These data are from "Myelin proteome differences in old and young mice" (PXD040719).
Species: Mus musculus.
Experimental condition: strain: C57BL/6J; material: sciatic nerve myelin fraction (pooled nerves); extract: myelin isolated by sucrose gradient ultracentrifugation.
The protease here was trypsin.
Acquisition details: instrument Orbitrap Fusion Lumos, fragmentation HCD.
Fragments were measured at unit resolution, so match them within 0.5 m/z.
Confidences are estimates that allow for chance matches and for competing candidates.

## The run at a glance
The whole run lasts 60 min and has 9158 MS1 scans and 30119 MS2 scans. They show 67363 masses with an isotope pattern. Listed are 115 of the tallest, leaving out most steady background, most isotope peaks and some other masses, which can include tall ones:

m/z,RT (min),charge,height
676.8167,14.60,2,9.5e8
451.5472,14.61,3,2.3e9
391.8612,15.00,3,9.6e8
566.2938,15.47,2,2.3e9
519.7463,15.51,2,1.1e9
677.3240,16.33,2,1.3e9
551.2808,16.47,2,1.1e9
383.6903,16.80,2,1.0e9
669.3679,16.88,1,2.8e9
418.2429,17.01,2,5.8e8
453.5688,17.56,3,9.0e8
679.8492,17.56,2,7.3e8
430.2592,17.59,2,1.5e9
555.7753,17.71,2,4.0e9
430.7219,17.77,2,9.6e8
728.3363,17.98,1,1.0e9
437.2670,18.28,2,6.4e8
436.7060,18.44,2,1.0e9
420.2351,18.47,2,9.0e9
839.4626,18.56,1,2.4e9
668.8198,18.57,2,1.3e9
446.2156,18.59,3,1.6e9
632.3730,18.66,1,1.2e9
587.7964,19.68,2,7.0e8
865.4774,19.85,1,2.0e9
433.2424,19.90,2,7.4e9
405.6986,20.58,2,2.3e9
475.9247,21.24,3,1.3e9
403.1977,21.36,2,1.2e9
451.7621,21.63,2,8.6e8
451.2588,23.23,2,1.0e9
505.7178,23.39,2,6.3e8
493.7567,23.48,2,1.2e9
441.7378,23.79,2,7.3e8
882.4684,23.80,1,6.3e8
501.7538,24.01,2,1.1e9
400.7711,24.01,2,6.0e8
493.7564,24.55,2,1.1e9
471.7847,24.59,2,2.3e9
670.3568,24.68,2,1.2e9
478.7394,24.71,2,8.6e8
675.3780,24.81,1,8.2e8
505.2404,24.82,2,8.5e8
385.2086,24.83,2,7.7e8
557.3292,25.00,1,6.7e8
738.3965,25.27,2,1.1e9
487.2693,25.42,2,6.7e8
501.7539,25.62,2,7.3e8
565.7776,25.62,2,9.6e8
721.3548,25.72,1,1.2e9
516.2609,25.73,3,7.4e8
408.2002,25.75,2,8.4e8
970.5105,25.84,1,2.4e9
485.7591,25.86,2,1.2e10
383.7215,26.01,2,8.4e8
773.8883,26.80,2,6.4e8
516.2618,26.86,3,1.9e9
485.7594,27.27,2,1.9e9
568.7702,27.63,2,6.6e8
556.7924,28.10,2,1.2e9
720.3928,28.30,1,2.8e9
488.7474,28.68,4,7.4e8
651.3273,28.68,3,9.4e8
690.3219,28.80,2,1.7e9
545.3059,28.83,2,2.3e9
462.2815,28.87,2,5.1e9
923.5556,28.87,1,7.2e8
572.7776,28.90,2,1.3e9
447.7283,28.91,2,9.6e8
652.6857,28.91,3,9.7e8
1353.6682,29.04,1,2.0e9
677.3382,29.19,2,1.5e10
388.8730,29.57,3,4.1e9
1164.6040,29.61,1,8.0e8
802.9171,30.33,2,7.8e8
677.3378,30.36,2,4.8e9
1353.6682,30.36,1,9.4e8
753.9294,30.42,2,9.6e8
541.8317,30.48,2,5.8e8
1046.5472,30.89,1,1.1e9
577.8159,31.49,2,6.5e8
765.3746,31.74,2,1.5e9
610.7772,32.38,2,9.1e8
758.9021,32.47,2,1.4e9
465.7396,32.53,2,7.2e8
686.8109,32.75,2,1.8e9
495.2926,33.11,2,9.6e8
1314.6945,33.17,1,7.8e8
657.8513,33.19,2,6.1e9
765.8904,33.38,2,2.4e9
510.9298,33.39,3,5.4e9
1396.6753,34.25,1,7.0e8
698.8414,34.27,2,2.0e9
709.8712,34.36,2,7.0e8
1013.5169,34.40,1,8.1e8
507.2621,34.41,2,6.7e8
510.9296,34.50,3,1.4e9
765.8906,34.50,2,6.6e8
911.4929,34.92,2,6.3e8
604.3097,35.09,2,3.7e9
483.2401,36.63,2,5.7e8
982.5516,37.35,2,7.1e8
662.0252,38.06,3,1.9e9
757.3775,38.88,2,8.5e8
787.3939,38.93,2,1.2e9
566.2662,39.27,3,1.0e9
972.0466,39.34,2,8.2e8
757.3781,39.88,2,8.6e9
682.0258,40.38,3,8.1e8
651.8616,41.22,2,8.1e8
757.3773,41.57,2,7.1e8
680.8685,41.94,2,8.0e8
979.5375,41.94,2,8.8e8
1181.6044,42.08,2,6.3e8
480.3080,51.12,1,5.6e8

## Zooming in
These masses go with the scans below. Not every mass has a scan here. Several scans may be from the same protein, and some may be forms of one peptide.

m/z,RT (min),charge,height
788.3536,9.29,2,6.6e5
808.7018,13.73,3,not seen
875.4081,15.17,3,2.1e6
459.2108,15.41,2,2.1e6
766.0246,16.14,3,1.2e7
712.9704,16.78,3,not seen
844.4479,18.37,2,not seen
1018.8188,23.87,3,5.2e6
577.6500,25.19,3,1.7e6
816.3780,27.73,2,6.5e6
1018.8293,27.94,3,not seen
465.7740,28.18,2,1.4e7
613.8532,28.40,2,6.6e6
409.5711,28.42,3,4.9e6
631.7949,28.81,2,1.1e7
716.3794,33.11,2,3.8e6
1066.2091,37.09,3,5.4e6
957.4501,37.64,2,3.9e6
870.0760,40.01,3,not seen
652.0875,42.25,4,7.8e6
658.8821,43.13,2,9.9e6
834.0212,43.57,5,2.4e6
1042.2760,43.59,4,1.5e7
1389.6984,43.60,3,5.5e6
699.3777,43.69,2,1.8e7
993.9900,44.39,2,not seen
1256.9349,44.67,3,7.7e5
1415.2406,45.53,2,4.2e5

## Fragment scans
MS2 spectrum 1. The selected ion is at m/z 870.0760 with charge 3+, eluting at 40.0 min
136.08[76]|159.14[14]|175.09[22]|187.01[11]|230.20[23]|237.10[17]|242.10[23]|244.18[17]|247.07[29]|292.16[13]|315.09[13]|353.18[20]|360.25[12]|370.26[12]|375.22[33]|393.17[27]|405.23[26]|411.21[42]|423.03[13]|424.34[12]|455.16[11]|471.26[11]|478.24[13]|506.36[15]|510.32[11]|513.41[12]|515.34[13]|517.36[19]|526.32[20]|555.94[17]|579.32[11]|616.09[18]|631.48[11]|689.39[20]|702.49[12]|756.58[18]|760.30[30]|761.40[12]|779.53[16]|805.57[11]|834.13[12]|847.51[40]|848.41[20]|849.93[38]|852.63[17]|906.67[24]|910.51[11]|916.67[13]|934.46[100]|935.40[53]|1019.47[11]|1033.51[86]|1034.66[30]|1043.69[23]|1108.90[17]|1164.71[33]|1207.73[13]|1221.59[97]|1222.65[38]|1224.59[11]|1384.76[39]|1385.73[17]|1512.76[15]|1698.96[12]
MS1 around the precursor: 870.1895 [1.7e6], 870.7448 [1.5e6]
Rank 1: YTQLQYIGEGAYGMVSSAYDHVR (secure, 99%)
Protein: Mitogen-activated protein kinase 3 (Mapk3, Q63844)
Peak annotations: y1 +R 175.09, y3 +HV 411.21, y4 +D 526.32, y5 +Y 689.39, y6 +A 760.30, y7 +S 847.51, y7++ 424.34, y8 +S 934.46, y9 +V 1033.51, y9++ 517.36, y10 +M 1164.71, y11 +G 1221.59, y12 +Y 1384.76, y14 +GA 1512.76, y16++ +GE 849.93, y17++ +I 906.67, y20++ +LQY 1108.90, b3 +YTQ 393.17, b4 +L 506.36, b7 +QYI 910.51, b11 1224.59, b2-H2O 247.07, b3-H2O 375.22, a2 237.10, a4 478.24, b14-H2O++ or b6-H2O 779.53, imm(Y) 136.08, y6 M+1 761.40, y7 M+1 848.41, y8 M+1 935.40, y9 M+1 1034.66, y11 M+1 1222.65, y12 M+1 1385.73

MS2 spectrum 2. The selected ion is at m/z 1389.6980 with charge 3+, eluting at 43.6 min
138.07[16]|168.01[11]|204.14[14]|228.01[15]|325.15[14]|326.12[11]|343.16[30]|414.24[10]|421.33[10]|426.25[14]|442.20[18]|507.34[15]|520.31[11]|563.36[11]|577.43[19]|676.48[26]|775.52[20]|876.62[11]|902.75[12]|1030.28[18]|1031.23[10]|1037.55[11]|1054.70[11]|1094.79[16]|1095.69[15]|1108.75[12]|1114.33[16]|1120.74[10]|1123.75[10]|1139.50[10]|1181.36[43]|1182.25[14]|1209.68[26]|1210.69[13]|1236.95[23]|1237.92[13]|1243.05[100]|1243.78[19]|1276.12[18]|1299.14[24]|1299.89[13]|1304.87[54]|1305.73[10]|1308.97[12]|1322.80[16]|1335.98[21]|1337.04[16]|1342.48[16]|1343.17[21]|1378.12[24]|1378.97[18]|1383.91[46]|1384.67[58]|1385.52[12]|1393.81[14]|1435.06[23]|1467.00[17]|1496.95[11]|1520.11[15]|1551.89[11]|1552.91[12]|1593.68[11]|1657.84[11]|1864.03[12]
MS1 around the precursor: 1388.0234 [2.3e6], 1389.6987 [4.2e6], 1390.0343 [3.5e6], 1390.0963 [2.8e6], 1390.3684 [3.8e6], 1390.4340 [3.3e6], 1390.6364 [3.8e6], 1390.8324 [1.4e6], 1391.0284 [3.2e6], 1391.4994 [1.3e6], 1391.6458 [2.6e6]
Rank 1: AALPSHVVTMLDNFPTNLHPMSQLSAAITALNSESNFAR isolated at M+1 (favoured, 80%)
Protein: Citrate synthase, mitochondrial (Cs, Q9CZU6), if the peptide is right
Peak annotations: y4 507.34, y9 1037.55, y10 +A 1108.75, y11 +T 1209.68, y12 +I 1322.80, y13 +A 1393.81, y15 +SA 1551.89, y20++ 1054.70, y23++ +NLH 1236.95, y25++ +PT 1335.98, y34++ 1864.03, b6 577.43, b7 +V 676.48, b8 +V 775.52, b9 +T 876.62, b11 +ML 1120.74, b14 +DNF 1496.95, b19++ 1030.28, y34+++ or b23-H2O++ 1243.05, y11 M+1 1210.69, y15 M+1 1552.91

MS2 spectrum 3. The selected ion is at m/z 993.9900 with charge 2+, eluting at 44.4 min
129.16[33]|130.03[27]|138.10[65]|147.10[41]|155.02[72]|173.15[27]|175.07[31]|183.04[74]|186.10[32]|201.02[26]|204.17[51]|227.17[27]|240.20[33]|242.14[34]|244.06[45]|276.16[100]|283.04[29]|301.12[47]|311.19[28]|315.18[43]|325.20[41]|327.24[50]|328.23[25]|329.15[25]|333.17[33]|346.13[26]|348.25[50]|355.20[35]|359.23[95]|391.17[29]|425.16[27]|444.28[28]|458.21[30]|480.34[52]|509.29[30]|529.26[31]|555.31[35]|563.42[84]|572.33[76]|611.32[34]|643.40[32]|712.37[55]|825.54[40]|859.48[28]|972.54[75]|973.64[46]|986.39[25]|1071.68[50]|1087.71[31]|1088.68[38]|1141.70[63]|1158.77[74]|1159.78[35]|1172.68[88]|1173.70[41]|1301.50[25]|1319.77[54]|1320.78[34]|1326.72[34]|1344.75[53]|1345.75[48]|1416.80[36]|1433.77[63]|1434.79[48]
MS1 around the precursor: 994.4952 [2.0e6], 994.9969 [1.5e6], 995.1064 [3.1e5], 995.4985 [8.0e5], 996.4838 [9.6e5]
Rank 1: unassigned

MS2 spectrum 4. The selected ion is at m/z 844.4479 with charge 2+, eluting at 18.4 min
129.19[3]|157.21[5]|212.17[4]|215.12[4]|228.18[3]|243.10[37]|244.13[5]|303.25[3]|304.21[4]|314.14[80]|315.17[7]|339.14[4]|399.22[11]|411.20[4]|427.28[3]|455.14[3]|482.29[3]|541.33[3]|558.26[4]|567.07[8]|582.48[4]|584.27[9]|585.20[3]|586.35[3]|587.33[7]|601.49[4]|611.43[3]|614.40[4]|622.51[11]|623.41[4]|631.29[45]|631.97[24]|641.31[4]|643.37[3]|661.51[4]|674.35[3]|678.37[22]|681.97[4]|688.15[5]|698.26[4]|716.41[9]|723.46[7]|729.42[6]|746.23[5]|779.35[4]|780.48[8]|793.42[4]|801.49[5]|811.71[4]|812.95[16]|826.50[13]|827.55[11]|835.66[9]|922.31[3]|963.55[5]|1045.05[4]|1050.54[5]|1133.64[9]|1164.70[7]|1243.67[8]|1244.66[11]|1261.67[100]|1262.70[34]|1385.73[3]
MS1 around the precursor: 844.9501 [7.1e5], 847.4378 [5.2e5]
Rank 1: LEAIPNSGLDHTHRK (secure, 99%)
Protein: Choline transporter-like protein 1 (Slc44a1, Q6X893)
Peak annotations: y2 +RK 303.25, y4 +TH 541.33, y5 +H 678.37, y6 +D 793.42, y8 +GL 963.55, y8++ 482.29, y9 +S 1050.54, y10 +N 1164.70, y11 +P 1261.67, y11++ 631.29, y13++ +AI 723.46, b2 +LE 243.10, b3 +A 314.14, b4 +I 427.28, b13 1385.73, y1-H2O 129.19, y11-H2O 1243.67, y11-NH3 1244.66, y11-H2O++ 622.51, a2 215.12, a4 399.22, precursor-H2O++ 835.66, y11 M+1 1262.70

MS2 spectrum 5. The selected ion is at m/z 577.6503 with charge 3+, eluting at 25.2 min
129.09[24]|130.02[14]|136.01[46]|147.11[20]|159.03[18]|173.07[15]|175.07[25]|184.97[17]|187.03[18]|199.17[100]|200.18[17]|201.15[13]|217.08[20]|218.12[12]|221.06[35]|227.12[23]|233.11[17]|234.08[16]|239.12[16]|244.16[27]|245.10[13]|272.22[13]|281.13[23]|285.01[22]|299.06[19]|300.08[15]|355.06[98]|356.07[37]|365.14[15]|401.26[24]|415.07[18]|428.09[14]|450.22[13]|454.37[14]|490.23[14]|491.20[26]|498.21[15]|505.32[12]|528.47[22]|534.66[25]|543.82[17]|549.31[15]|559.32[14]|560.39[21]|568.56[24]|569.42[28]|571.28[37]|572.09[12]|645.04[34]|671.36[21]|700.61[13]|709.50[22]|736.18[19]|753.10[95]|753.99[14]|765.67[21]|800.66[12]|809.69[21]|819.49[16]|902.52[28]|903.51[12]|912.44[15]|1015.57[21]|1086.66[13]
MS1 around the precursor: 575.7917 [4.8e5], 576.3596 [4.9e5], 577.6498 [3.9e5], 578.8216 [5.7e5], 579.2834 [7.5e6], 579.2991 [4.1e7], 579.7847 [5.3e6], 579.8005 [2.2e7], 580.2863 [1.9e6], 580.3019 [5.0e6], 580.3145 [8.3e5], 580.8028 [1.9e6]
Rank 1: LISETTAICKPEQVAK (secure, 99%)
Protein: 3-ketodihydrosphingosine reductase (Kdsr, Q6GV12)
Peak annotations: y1 +K 147.11, y6 671.36, y8 +CK 902.52, y9 +I 1015.57, y10 +A 1086.66, y10++ 543.82, y12++ +TT 645.04, y13++ +E 709.50, y14++ +S 753.10, y15++ +I 809.69, b2 +LI 227.12, y1-H2O 129.09, a2 199.17, y8 M+1 903.51

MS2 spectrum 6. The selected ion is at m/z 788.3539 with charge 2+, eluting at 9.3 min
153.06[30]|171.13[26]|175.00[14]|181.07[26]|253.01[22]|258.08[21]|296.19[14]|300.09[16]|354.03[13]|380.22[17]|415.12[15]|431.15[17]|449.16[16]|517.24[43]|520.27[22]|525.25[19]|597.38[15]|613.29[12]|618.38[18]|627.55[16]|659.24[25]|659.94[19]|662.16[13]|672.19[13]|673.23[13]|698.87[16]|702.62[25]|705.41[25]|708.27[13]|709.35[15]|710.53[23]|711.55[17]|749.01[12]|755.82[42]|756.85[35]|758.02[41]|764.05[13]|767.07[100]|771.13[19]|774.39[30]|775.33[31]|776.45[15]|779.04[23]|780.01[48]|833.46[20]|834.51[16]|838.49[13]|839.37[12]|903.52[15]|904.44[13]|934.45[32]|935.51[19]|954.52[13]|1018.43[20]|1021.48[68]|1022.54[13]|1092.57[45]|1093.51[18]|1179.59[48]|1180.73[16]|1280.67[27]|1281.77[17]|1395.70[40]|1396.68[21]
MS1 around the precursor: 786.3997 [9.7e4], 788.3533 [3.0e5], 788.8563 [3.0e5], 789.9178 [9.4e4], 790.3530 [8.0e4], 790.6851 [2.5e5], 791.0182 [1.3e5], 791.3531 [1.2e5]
Rank 1: [Carbamyl]-HDTSASTQSTPASSR (probable, 85%)
Protein: Spectrin beta chain, non-erythrocytic 1 (Sptbn1, Q62261)
Peak annotations: y1 +R 175.00, y5 517.24, y6 +T 618.38, y7 +S 705.41, y8 +Q 833.46, y9 +T 934.45, y10 +S 1021.48, y11 +A 1092.57, y12 +S 1179.59, y13 +T 1280.67, y14 +D 1395.70, b1 +[Carbamyl]-H 181.07, b2 +D 296.19, a1 153.06, y9 M+1 935.51, y10 M+1 1022.54, y11 M+1 1093.51, y12 M+1 1180.73, y13 M+1 1281.77, y14 M+1 1396.68

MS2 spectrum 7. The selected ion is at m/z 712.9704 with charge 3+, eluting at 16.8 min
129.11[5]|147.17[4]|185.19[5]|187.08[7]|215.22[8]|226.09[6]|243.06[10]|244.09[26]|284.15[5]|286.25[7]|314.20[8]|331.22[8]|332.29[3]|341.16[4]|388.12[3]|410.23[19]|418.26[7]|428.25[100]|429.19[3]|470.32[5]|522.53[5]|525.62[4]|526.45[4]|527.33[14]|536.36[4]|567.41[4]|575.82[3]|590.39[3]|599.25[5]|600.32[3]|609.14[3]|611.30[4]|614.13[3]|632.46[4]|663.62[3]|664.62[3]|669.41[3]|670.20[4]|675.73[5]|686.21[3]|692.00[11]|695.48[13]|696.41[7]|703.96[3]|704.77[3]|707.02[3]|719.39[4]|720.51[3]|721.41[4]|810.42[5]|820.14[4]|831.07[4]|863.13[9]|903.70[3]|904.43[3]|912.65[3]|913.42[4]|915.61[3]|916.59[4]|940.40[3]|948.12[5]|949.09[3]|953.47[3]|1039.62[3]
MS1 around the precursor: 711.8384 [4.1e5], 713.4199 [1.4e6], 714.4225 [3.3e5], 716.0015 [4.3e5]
Rank 1: LEAVSHTSDM[Oxidation]HCGYGDSPSK (secure, 98%)
Protein: Adenylyl cyclase-associated protein 1 (Cap1, P40124)
Peak annotations: y1 +K 147.17, y3 +PS 331.22, y4 +S 418.26, y8 810.42, y9 +C 913.42, y11++ +M[Oxidation]H 599.25, y16++ 863.13, b2 +LE 243.06, b3 +A 314.20, b9 940.40, y1-H2O 129.11, y13-NH3++ 692.00, a2 215.22, a3 286.25

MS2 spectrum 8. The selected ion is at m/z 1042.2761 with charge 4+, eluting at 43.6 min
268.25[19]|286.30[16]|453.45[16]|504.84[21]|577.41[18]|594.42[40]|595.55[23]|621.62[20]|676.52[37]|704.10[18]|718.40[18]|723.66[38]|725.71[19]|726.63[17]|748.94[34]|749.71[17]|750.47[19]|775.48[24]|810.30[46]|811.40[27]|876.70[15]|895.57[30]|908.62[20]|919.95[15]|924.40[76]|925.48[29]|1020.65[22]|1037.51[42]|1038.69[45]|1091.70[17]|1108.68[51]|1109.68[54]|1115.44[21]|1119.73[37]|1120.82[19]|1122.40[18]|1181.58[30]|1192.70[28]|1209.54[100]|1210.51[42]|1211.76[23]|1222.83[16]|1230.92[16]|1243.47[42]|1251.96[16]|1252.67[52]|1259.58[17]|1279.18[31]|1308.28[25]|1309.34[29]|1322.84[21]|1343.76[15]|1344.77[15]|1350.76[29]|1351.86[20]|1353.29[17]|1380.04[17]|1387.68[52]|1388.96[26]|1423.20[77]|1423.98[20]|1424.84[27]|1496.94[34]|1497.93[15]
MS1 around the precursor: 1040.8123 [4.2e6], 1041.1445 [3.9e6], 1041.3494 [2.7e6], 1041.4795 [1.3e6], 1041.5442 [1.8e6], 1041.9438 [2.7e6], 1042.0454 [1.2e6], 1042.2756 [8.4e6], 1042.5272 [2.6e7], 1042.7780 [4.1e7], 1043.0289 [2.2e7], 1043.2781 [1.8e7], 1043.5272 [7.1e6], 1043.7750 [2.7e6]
Rank 1: AALPSHVVTMLDNFPTNLHPMSQLSAAITALNSESNFAR (probable, 90%)
Protein: Citrate synthase, mitochondrial (Cs, Q9CZU6)
Peak annotations: y5 594.42, y6 +E 723.66, y7 +S 810.30, y8 +N 924.40, y9 +L 1037.51, y10 +A 1108.68, y11 +T 1209.54, y12 +I 1322.84, b6 577.41, b7 +V 676.52, b8 +V 775.48, b9 +T 876.70, b14 1496.94, b14++ 748.94, b23++ 1251.96, b24++ +L 1308.28, b26++ +SA 1387.68, b27++ +A 1423.20, b32+++ 1119.73, y11-NH3 1192.70, y9-NH3 or b29+++ 1020.65, y10-NH3 or y30-H2O+++ 1091.70, y7 M+1 811.40, y8 M+1 925.48, y11 M+1 1210.51, b14 M+1 1497.93

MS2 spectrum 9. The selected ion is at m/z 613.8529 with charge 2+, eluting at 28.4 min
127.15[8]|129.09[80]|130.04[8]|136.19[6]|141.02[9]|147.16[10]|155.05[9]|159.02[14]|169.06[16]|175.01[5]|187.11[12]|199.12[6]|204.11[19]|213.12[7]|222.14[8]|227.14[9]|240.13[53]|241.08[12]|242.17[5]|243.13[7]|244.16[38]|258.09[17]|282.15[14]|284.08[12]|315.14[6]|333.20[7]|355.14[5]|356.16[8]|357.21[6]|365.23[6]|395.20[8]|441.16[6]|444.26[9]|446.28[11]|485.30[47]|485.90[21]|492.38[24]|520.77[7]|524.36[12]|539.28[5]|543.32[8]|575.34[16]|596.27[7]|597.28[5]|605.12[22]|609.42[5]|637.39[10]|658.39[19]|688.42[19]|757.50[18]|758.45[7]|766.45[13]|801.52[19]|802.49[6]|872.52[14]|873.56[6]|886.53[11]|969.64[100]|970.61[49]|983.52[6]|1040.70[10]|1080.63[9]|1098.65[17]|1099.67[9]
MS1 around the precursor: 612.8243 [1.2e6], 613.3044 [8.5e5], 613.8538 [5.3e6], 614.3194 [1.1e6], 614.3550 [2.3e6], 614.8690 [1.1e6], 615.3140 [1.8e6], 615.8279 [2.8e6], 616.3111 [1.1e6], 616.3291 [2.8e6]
Rank 1: KEPALLELEGK (secure, 99%)
Protein: Adenylyl cyclase-associated protein 1 (Cap1, P40124)
Peak annotations: y1 +K 147.16, y2 +G 204.11, y3 +E 333.20, y4 +L 446.28, y5 +E 575.34, y6 +L 688.42, y7 +L 801.52, y8 +A 872.52, y9 +P 969.64, y9++ 485.30, y10 +E 1098.65, b2 +KE 258.09, b3 +P 355.14, b5 +AL 539.28, b10 1080.63, y1-H2O 129.09, y2-NH3 187.11, y3-H2O 315.14, b2-H2O 240.13, precursor-H2O++ 605.12, y7 M+1 802.49, y8 M+1 873.56, y9 M+1 970.61, y10 M+1 1099.67

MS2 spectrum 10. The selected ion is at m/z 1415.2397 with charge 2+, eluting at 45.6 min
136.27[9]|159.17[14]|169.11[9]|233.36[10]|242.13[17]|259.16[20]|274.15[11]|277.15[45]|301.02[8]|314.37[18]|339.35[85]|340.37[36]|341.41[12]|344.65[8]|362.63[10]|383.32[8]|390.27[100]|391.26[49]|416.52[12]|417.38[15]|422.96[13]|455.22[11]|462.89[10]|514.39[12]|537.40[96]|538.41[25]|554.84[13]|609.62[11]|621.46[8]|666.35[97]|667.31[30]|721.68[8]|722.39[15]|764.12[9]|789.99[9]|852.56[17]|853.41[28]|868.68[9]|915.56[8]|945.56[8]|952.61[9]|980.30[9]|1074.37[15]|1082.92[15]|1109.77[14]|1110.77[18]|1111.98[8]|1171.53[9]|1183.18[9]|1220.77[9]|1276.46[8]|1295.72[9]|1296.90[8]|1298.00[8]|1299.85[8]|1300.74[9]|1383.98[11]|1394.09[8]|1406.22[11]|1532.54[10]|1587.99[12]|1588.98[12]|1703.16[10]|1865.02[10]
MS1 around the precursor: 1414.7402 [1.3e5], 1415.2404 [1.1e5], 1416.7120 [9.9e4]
Rank 1: [Carbamyl]-SFIFEWIYNGFSSVLQFLGLYKK (outside chance, 35%)
Protein: Small COPII coat GTPase SAR1A (Sar1a, P36536), if the peptide is right
Peak annotations: y7 868.68, y9 +LQ 1109.77, y11 +SV 1295.72, b6 853.41, b10 1300.74, y17-H2O++ 980.30, precursor-H2O++ 1406.22, imm(Y) 136.27, imm(W) 159.17, y11 M+1 1296.90

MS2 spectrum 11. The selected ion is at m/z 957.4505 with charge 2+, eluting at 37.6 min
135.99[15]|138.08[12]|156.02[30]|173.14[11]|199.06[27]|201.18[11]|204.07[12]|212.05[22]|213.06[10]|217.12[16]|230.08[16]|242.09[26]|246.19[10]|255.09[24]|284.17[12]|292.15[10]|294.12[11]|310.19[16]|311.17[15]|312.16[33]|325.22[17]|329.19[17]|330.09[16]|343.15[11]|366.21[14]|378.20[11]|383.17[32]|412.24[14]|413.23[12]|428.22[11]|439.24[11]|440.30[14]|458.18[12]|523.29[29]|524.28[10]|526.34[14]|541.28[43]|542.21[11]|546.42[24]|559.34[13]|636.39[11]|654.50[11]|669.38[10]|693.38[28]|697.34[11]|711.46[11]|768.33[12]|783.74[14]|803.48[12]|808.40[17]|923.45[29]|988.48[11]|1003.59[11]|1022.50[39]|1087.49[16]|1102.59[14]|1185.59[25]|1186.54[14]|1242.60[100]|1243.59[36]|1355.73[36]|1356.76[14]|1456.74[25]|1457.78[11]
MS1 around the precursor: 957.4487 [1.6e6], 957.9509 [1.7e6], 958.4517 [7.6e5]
Rank 1: ESIQTLGYVDDFYQVH (secure, 99%)
Protein: Sushi domain-containing protein 2 (Susd2, Q9DBX3)
Peak annotations: y1 +H 156.02, y2 +V 255.09, y3 +Q 383.17, y4 +Y 546.42, y5 +F 693.38, y6 +D 808.40, y7 +D 923.45, y8 +V 1022.50, y9 +Y 1185.59, y10 +G 1242.60, y11 +L 1355.73, y12 +T 1456.74, b2 +ES 217.12, b4 +IQ 458.18, b5 +T 559.34, y1-H2O 138.08, y3-NH3 366.21, b2-H2O 199.06, b3-H2O 312.16, b4-H2O 440.30, b5-H2O 541.28, b7-H2O 711.46, imm(Y) 135.99, y9 M+1 1186.54, y10 M+1 1243.59, y11 M+1 1356.76, y12 M+1 1457.78

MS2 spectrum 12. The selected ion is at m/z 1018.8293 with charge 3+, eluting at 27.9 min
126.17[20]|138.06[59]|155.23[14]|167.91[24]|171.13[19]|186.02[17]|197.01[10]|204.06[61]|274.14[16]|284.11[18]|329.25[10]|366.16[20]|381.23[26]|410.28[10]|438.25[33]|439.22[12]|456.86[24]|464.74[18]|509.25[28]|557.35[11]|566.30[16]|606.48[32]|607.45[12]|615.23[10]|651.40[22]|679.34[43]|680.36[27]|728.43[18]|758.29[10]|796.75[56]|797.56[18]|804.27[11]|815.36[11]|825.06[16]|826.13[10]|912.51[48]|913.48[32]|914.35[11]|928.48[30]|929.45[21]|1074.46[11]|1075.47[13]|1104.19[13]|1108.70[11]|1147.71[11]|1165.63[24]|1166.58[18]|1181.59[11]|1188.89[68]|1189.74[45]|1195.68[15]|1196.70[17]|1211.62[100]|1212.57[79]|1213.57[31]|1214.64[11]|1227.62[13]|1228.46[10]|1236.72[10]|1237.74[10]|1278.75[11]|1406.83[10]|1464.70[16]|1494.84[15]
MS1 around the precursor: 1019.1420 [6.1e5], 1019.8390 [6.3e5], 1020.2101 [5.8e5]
Rank 1: not identified

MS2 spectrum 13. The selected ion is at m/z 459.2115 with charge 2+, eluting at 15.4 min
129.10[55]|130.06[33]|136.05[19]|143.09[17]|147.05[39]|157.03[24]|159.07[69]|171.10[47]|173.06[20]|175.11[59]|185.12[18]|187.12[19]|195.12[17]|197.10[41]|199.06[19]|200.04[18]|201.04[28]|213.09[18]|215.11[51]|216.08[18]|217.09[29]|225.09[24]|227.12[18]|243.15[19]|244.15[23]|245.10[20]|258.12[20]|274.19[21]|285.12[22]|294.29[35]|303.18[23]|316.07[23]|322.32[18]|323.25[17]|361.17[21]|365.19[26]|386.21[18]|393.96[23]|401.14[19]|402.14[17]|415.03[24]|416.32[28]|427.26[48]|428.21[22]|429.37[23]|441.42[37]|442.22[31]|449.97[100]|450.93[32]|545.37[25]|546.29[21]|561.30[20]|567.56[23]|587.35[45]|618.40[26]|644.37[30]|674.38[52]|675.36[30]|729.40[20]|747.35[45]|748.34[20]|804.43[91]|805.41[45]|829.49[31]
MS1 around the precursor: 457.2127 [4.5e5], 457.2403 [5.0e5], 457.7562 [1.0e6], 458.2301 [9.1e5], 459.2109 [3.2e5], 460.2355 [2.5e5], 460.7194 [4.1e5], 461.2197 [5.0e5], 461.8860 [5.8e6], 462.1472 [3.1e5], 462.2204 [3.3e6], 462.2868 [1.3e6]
Rank 1: LGCGPEGER (secure, 99%)
Protein: Protein kinase C (Prkca, Q4VA93) (or a close relative)
Peak annotations: y1 +R 175.11, y3 +GE 361.17, y5 +PE 587.35, y5++ 294.29, y6 +G 644.37, y7 +C 747.35, y8 +G 804.43, b2 +LG 171.10, b3 +C 274.19, a2 143.09, precursor-H2O++ 449.97, y7 M+1 748.34, y8 M+1 805.41

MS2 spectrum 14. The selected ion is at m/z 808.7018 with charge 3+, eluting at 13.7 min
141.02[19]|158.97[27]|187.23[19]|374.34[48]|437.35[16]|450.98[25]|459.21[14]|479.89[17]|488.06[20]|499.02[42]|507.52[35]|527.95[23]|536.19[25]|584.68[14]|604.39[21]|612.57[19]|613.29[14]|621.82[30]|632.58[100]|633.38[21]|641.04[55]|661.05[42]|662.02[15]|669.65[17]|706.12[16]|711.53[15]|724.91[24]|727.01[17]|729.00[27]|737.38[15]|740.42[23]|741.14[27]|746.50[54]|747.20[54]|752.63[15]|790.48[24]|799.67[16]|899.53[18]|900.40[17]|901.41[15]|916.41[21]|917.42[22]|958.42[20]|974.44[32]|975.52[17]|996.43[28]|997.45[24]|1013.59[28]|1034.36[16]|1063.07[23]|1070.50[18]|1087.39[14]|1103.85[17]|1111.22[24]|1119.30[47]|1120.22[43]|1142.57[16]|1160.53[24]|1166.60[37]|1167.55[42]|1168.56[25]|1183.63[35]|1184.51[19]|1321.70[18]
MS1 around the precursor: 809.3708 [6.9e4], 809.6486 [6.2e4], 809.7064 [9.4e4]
Rank 1: GEP[Oxidation]GPQGHAGAQGPPGPP[Oxidation]GNNGSP[Oxidation]GGK (uncertain, 55%); alternatively GEP[Oxidation]GPQGHAGAQGPP[Oxidation]GPPGNNGSP[Oxidation]GGK (outside chance, 10%)
The peaks do not settle the modification site.
Protein: Collagen alpha-1(III) chain (Col3a1, P08121), if the peptide is right
Peak annotations, assuming the first: y4 374.34, y7 +NGS 632.58, y8 +N 746.50, y10 +P[Oxidation]G 916.41, y11 +P 1013.59, y11++ 507.52, y12 +G 1070.50, y13 +P 1167.55, y13++ 584.68, y15 +GP 1321.70, y24++ 1063.07, y25++ +P[Oxidation] 1119.30, b2 +GE 187.23, b13 1160.53, y10-NH3 899.53, b11-NH3 958.42, b13-H2O 1142.57, y13 M+1 1168.56

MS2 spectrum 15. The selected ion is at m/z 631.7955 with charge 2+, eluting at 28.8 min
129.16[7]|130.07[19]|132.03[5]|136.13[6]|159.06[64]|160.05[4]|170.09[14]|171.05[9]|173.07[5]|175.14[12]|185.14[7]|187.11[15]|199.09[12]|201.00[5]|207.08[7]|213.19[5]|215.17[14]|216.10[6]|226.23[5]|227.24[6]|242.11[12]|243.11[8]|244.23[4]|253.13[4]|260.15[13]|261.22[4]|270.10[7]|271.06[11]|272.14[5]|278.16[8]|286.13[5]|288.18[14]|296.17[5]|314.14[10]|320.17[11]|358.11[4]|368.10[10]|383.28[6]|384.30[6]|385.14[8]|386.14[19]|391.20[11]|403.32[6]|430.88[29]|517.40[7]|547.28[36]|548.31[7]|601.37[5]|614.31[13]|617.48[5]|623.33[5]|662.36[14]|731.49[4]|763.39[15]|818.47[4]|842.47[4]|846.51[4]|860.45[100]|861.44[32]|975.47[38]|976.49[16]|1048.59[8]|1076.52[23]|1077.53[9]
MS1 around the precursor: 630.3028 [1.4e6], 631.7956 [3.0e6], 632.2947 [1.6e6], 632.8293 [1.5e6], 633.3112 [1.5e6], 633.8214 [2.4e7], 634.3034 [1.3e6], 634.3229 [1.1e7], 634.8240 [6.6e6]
Rank 1: WTDPTDGVICR (secure, 99%)
Protein: Sushi domain-containing protein 2 (Susd2, Q9DBX3)
Peak annotations: y1 +R 175.14, y2 +C 278.16, y3 +I 391.20, y5 +GV 547.28, y6 +D 662.36, y7 +T 763.39, y8 +P 860.45, y8++ 430.88, y9 +D 975.47, y10 +T 1076.52, b2 +WT 288.18, b3 +D 403.32, b5 +PT 601.37, y8-H2O 842.47, b2-H2O 270.10, b3-H2O 385.14, b3-NH3 386.14, a2 or y2-H2O 260.15, y5 M+1 548.31, y8 M+1 861.44, y9 M+1 976.49, y10 M+1 1077.53

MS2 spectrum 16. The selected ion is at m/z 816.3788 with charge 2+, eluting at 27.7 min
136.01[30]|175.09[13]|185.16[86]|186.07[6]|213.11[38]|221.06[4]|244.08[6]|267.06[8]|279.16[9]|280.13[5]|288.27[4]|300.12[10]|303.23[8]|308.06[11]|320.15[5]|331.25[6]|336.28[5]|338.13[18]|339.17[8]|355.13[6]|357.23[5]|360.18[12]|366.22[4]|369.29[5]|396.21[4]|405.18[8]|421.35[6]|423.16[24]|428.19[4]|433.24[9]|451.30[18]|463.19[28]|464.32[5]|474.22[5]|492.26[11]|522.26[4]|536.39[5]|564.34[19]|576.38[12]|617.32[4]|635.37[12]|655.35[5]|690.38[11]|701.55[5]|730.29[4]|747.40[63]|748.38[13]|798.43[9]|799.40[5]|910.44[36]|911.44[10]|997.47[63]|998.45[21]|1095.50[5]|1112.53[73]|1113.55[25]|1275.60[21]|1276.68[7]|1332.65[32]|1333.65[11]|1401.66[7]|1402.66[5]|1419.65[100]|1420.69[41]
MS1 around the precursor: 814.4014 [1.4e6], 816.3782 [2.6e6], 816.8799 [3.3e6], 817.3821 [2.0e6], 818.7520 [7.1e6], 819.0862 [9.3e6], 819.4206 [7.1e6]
Rank 1: LVSGYDSYGNICGQR (secure, 99%)
Protein: Choline transporter-like protein 1 (Slc44a1, Q6X893)
Peak annotations: y1 +R 175.09, y2 +Q 303.23, y3 +G 360.18, y4 +C 463.19, y5 +I 576.38, y6 +N 690.38, y7 +G 747.40, y8 +Y 910.44, y9 +S 997.47, y10 +D 1112.53, y11 +Y 1275.60, y12 +G 1332.65, y13 +S 1419.65, b2 +LV 213.11, b3 +S 300.12, b4 +G 357.23, b6 +YD 635.37, y7-NH3 730.29, y10-NH3 1095.50, y13-H2O 1401.66, b6-H2O 617.32, a2 185.16, a5 492.26, imm(Y) 136.01, y4 M+1 464.32, y7 M+1 748.38, y8 M+1 911.44, y9 M+1 998.45, y10 M+1 1113.55, y11 M+1 1276.68, y12 M+1 1333.65, y13 M+1 1420.69

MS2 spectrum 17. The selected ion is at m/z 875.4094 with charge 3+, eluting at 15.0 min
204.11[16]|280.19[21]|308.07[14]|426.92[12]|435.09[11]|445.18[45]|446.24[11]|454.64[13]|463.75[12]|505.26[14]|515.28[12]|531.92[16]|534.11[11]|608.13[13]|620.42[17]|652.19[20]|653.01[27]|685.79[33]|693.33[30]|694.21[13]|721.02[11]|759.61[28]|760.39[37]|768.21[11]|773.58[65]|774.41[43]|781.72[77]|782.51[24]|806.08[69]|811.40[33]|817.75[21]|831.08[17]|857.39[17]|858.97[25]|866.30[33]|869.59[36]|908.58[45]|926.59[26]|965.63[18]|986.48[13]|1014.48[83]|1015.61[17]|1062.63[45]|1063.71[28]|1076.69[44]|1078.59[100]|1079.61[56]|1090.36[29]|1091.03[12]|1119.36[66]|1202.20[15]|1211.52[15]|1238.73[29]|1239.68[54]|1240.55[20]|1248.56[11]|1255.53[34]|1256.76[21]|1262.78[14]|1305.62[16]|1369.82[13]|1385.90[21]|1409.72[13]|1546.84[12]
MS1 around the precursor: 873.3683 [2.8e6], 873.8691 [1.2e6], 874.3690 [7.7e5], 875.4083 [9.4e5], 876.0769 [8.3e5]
Rank 1: GDRGENGSP[Oxidation]GAPGAP[Oxidation]GHP[Oxidation]GPP[Oxidation]GPVGPSGK (uncertain, 45%); alternatively GDRGENGSP[Oxidation]GAP[Oxidation]GAP[Oxidation]GHPGPP[Oxidation]GPVGPSGK (outside chance, 20%)
The peaks do not settle the modification site.
Protein: Collagen alpha-1(III) chain (Col3a1, P08121), if the peptide is right
Peak annotations, assuming the first: y2 +GK 204.11, y5 +GPS 445.18, y9 811.40, y10 +P 908.58, y11 +G 965.63, y12 +P[Oxidation] 1078.59, y15 +P[Oxidation]GH 1385.90, y15++ 693.33, y18++ +PGA 806.08, y21++ +P[Oxidation]GA 926.59, b5 515.28, b11 1014.48, b14++ +PGA 620.42, b16 +P[Oxidation]G 1409.72, b17 +H 1546.84, b19++ +P[Oxidation]G 858.97, b24++ 1090.36, b25++ +G 1119.36, b27-H2O++ 1202.20, a11 986.48, b8 or b17++ 773.58, b28++ or b14 1239.68, precursor-H2O+++ 869.59, y5 M+1 446.24, b11 M+1 1015.61, y12 M+1 1079.61

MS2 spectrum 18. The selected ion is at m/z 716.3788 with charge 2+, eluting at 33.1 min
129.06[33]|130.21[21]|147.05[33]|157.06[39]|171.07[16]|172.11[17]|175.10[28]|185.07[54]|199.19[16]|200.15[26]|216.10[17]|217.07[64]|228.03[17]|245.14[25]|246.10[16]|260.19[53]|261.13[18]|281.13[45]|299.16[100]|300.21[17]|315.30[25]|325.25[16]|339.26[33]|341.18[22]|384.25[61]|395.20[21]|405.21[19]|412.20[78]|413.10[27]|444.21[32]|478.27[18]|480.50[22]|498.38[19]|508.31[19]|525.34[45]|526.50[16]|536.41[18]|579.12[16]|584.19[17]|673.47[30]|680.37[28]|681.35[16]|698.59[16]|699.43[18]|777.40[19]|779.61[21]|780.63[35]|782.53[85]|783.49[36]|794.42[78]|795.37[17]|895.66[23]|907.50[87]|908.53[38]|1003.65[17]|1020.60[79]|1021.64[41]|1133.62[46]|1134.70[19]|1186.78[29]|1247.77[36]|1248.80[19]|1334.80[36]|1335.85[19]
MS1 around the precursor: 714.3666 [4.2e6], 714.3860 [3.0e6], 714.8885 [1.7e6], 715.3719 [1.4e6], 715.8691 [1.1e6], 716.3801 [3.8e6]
Rank 1: PSNLLINTTCDLK (favoured, 65%); alternatively PSNLLLNTTCDLK (outside chance, 35%)
Leucine and isoleucine cannot be told apart here.
Protein: Mitogen-activated protein kinase 3 (Mapk3, Q63844) (or a close relative)
Peak annotations, assuming the first: y1 +K 147.05, y2 +L 260.19, y4 +CD 478.27, y6 +TT 680.37, y7 +N 794.42, y8 +I 907.50, y9 +L 1020.60, y10 +L 1133.62, y11 +N 1247.77, y12 +S 1334.80, b2 +PS 185.07, b3 +N 299.16, b4 +L 412.20, b5 +L 525.34, y1-H2O 129.06, y7-NH3 777.40, b3-H2O 281.13, b4-NH3 395.20, b5-NH3 508.31, a2 157.06, a4 384.25, b4 M+1 413.10, b5 M+1 526.50, y7 M+1 795.37, y8 M+1 908.53, y9 M+1 1021.64, y10 M+1 1134.70, y11 M+1 1248.80, y12 M+1 1335.85

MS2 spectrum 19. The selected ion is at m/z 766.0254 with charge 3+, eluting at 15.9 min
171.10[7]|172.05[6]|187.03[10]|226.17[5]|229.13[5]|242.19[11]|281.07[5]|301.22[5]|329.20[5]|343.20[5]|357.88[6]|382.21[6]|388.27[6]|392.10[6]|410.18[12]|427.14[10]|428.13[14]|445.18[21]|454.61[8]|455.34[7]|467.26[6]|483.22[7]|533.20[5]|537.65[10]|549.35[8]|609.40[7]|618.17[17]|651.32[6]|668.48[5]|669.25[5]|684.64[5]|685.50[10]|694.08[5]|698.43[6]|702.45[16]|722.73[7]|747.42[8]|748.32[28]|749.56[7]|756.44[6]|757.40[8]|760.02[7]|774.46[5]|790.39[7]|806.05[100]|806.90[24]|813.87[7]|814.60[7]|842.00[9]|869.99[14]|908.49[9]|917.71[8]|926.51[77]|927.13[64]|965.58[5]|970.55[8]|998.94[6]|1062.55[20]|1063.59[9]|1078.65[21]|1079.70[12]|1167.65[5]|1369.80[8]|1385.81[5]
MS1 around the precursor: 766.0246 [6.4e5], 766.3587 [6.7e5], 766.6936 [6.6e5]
Rank 1: GENGSP[Oxidation]GAP[Oxidation]GAP[Oxidation]GHPGPP[Oxidation]GPVGPSGK (uncertain, 40%); alternatively GENGSP[Oxidation]GAP[Oxidation]GAPGHP[Oxidation]GPP[Oxidation]GPVGPSGK (outside chance, 20%); alternatively GENGSP[Oxidation]GAPGAP[Oxidation]GHP[Oxidation]GPP[Oxidation]GPVGPSGK (outside chance, 5%)
The peaks do not settle the modification site.
Protein: Collagen alpha-1(III) chain (Col3a1, P08121), if the peptide is right
Peak annotations, assuming the first: y4 388.27, y8 698.43, y10 +PP[Oxidation] 908.49, y10++ 454.61, y11 +G 965.58, y11++ 483.22, y12 +P 1062.55, y15 +P[Oxidation]GH 1369.80, y15++ 685.50, y18++ +P[Oxidation]GA 806.05, y18+++ 537.65, y20++ +GA 869.99, b2 +GE 187.03, b3 +N 301.22, b13++ 549.35, b5-H2O or y5-H2O 427.14, b5-NH3 or y5-NH3 428.13, y5 or b5 445.18, y21+++ or b14++ 618.17, b21++ or y21++ 926.51, y12 M+1 1063.59

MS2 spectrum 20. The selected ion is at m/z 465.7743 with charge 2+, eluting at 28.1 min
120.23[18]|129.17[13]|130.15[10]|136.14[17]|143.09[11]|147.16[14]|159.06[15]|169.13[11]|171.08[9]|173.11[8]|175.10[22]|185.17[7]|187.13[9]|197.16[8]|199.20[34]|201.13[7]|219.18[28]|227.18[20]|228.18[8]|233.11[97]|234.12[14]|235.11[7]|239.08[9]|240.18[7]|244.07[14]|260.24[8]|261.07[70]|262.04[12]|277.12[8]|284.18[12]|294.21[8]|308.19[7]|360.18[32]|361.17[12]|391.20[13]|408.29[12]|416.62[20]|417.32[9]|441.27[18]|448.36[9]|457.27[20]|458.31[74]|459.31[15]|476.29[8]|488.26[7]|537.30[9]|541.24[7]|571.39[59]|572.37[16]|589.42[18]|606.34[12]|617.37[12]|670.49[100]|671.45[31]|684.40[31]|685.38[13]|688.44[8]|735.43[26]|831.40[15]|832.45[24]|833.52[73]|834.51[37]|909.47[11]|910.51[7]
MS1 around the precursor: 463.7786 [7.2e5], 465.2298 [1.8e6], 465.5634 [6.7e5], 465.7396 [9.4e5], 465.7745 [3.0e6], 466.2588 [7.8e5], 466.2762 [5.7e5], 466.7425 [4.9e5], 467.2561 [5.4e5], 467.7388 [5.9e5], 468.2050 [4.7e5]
Rank 1: PYVLPSVR (probable, 90%)
Peak annotations: y1 +R 175.10, y4 +PSV 458.31, y5 +L 571.39, y6 +V 670.49, y7 +Y 833.52, y7++ 417.32, b2 +PY 261.07, b3 +V 360.18, y4-NH3 441.27, a2 233.11, imm(Y) 136.14, y4 M+1 459.31, y5 M+1 572.37, y6 M+1 671.45, y7 M+1 834.51

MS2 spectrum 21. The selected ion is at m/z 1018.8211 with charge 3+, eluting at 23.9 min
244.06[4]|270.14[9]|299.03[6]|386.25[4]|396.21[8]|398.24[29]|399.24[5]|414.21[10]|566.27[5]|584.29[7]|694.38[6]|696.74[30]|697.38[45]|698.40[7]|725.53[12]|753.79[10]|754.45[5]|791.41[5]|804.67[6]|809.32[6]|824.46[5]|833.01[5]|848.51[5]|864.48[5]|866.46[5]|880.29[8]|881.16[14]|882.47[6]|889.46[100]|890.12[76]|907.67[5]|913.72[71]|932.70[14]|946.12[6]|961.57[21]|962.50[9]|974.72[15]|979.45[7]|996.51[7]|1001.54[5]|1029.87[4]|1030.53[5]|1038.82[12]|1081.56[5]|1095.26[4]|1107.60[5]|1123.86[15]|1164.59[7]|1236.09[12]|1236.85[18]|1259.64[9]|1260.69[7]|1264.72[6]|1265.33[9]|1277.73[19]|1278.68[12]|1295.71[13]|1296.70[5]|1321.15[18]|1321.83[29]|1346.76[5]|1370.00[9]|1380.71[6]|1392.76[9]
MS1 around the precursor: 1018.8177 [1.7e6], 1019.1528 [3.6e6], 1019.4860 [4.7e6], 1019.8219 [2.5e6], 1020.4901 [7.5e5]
Rank 1: GDSGPP[Oxidation]GPQGLQGIP[Oxidation]GTGGPP[Oxidation]GENGKP[Oxidation]GEPGPK (uncertain, 60%); alternatively GDSGPP[Oxidation]GPQGLQGIP[Oxidation]GTGGPP[Oxidation]GENGKPGEP[Oxidation]GPK (outside chance, 15%)
The peaks do not settle the modification site.
Protein: Collagen alpha-1(III) chain (Col3a1, P08121), if the peptide is right
Peak annotations, assuming the first: y4 398.24, y7 +P[Oxidation]GE 697.38, y9 +GK 882.47, y10 +N 996.51, y13 +P[Oxidation]GE 1295.71, y14 +P 1392.76, y15++ +G 725.53, y16++ +G 753.79, y17++ +T 804.67, y18++ +G 833.01, y19++ +P[Oxidation] 889.46, y20++ +I 946.12, y21++ +G 974.72, y22++ +Q 1038.82, y23++ +L 1095.26, y24++ +G 1123.86, y28++ 1321.15, y29++ +P 1370.00, y29+++ 913.72, y30+++ +G 932.70, b5 414.21, b9 809.32, b10 +G 866.46, b14 1277.73, y9-H2O 864.48, b5-H2O 396.21, b9-H2O 791.41, b14-H2O 1259.64, a5 386.25, b20++ or y19-H2O++ 880.29, b11-H2O or y31+++ 961.57, b27++ or y26++ 1236.09, y4 M+1 399.24, y7 M+1 698.40, y13 M+1 1296.70

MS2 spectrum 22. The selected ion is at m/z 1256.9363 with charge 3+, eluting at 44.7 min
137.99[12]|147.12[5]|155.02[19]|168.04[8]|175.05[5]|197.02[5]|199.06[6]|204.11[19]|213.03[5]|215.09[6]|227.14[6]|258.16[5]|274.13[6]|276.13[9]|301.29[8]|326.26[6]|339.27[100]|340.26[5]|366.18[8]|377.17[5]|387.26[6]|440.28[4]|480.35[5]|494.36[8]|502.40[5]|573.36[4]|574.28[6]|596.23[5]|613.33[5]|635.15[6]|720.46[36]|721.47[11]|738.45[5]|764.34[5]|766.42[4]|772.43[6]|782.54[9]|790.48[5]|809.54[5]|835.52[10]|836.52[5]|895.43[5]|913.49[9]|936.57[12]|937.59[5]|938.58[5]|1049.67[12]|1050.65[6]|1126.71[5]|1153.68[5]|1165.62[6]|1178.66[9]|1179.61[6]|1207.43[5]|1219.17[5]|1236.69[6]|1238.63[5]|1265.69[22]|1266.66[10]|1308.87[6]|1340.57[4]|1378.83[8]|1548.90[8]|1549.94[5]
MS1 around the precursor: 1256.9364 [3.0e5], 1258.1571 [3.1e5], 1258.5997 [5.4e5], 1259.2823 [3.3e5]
Rank 1: TFQEEFMPVETFSEFLDAAGLLSEITDPESFLK isolated at M+1 (secure, 99%)
Protein: E3 ubiquitin-protein ligase UBR4 (Ubr4, A2AN08)
Peak annotations: y1 +K 147.12, y3++ +FL 204.11, y4 +S 494.36, y6 +PE 720.46, y7 +D 835.52, y8 +T 936.57, y9 +I 1049.67, y10 +E 1178.66, y11 +S 1265.69, y12 +L 1378.83, y14 +GL 1548.90, b3 +TFQ 377.17, b6 +EEF 782.54, b7 +M 913.49, b10 +PVE 1238.63, b6-H2O 764.34, b7-H2O 895.43, y6 M+1 721.47, y7 M+1 836.52, y8 M+1 937.59, y9 M+1 1050.65, y10 M+1 1179.61, y11 M+1 1266.66, y14 M+1 1549.94

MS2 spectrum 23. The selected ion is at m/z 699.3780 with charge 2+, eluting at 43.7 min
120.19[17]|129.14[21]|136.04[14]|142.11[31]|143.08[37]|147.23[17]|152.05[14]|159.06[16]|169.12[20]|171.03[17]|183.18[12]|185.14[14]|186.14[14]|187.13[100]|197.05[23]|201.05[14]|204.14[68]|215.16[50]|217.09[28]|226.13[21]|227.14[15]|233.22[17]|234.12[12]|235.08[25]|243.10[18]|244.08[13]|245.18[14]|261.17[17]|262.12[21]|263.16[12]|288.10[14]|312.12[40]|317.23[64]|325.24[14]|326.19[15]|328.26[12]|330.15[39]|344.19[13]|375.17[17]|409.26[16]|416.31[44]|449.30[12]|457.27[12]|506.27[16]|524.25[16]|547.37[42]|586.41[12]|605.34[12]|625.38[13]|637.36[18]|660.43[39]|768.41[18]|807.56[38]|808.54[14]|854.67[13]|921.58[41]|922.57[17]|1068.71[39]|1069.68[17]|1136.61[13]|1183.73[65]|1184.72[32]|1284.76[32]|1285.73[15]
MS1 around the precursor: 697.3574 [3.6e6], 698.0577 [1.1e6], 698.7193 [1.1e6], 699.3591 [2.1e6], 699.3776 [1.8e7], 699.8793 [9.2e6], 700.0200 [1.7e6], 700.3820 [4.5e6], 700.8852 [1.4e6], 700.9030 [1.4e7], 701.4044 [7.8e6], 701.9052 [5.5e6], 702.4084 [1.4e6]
Rank 1: LTDFNFLMVLGK (secure, 99%)
Protein: Protein kinase C (Prkca, Q4VA93) (or a close relative)
Peak annotations: y1 +K 147.23, y2 +G 204.14, y3 +L 317.23, y4 +V 416.31, y5 +M 547.37, y6 +L 660.43, y7 +F 807.56, y8 +N 921.58, y9 +F 1068.71, y10 +D 1183.73, y11 +T 1284.76, b2 +LT 215.16, b3 +D 330.15, y1-H2O 129.14, y2-H2O 186.14, b3-H2O 312.12, a2 187.13, a4 449.30, imm(F) 120.19, y7 M+1 808.54, y8 M+1 922.57, y9 M+1 1069.68, y10 M+1 1184.72, y11 M+1 1285.73

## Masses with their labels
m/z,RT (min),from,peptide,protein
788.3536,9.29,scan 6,[Carbamyl]-HDTSASTQSTPASSR,Sptbn1
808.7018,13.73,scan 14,GEP[Oxidation]GPQGHAGAQGPPGPP[Oxidation]GNNGSP[Oxidation]GGK (uncertain),"Col3a1, if the peptide is right"
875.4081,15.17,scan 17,GDRGENGSP[Oxidation]GAPGAP[Oxidation]GHP[Oxidation]GPP[Oxidation]GPVGPSGK (only a guess),"Col3a1, if the peptide is right"
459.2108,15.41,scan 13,LGCGPEGER,Prkca (or a close relative)
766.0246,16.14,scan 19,GENGSP[Oxidation]GAP[Oxidation]GAP[Oxidation]GHPGPP[Oxidation]GPVGPSGK (only a guess),"Col3a1, if the peptide is right"
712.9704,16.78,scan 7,LEAVSHTSDM[Oxidation]HCGYGDSPSK,Cap1
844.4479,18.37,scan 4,LEAIPNSGLDHTHRK,Slc44a1
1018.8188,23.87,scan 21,GDSGPP[Oxidation]GPQGLQGIP[Oxidation]GTGGPP[Oxidation]GENGKP[Oxidation]GEPGPK (uncertain),"Col3a1, if the peptide is right"
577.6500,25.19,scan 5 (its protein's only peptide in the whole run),LISETTAICKPEQVAK,Kdsr (rests on one peptide)
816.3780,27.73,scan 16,LVSGYDSYGNICGQR,Slc44a1
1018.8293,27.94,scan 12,unknown,-
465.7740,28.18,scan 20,PYVLPSVR,-
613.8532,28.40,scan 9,KEPALLELEGK,Cap1
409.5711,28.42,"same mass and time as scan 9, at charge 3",KEPALLELEGK,Cap1
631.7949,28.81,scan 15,WTDPTDGVICR,Susd2
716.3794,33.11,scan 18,PSNLLINTTCDLK (I or L uncertain),Mapk3 (or a close relative)
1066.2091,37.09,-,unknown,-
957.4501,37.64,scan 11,ESIQTLGYVDDFYQVH,Susd2
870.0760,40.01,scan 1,YTQLQYIGEGAYGMVSSAYDHVR,Mapk3
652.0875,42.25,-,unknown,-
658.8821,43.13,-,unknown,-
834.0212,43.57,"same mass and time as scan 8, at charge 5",AALPSHVVTMLDNFPTNLHPMSQLSAAITALNSESNFAR,Cs
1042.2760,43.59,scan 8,AALPSHVVTMLDNFPTNLHPMSQLSAAITALNSESNFAR,Cs
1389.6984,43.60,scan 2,AALPSHVVTMLDNFPTNLHPMSQLSAAITALNSESNFAR isolated at M+1 (uncertain),"Cs, if the peptide is right"
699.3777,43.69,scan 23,LTDFNFLMVLGK,Prkca (or a close relative)
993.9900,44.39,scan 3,unknown,-
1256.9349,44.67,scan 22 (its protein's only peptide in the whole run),TFQEEFMPVETFSEFLDAAGLLSEITDPESFLK isolated at M+1,Ubr4 (rests on one peptide)
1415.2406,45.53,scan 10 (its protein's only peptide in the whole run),[Carbamyl]-SFIFEWIYNGFSSVLQFLGLYKK (only a guess),"Sar1a, if the peptide is right (rests on one peptide)"

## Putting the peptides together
- Scans 1 and 18: 2 peptides of Mitogen-activated protein kinase 3 (Mapk3, Q63844). These scans cover residues 43-65 and 170-182 of its 380 residues. 1 of the peptides could also come from a close relative.
- Scans 4 and 16: 2 peptides of Choline transporter-like protein 1 (Slc44a1, Q6X893). These scans cover residues 57-71 and 75-89 of its 653 residues.
- Scans 7 and 9: 2 peptides of Adenylyl cyclase-associated protein 1 (Cap1, P40124). These scans cover residues 18-37 and 316-326 of its 474 residues.
- Scans 11 and 15: 2 peptides of Sushi domain-containing protein 2 (Susd2, Q9DBX3). These scans cover residues 83-93 and 96-111 of its 820 residues.
- Scans 13 and 23: 2 peptides of Protein kinase C (Prkca, Q4VA93). These scans cover residues 336-347 and 581-589 of its 672 residues. Each could also come from a close relative.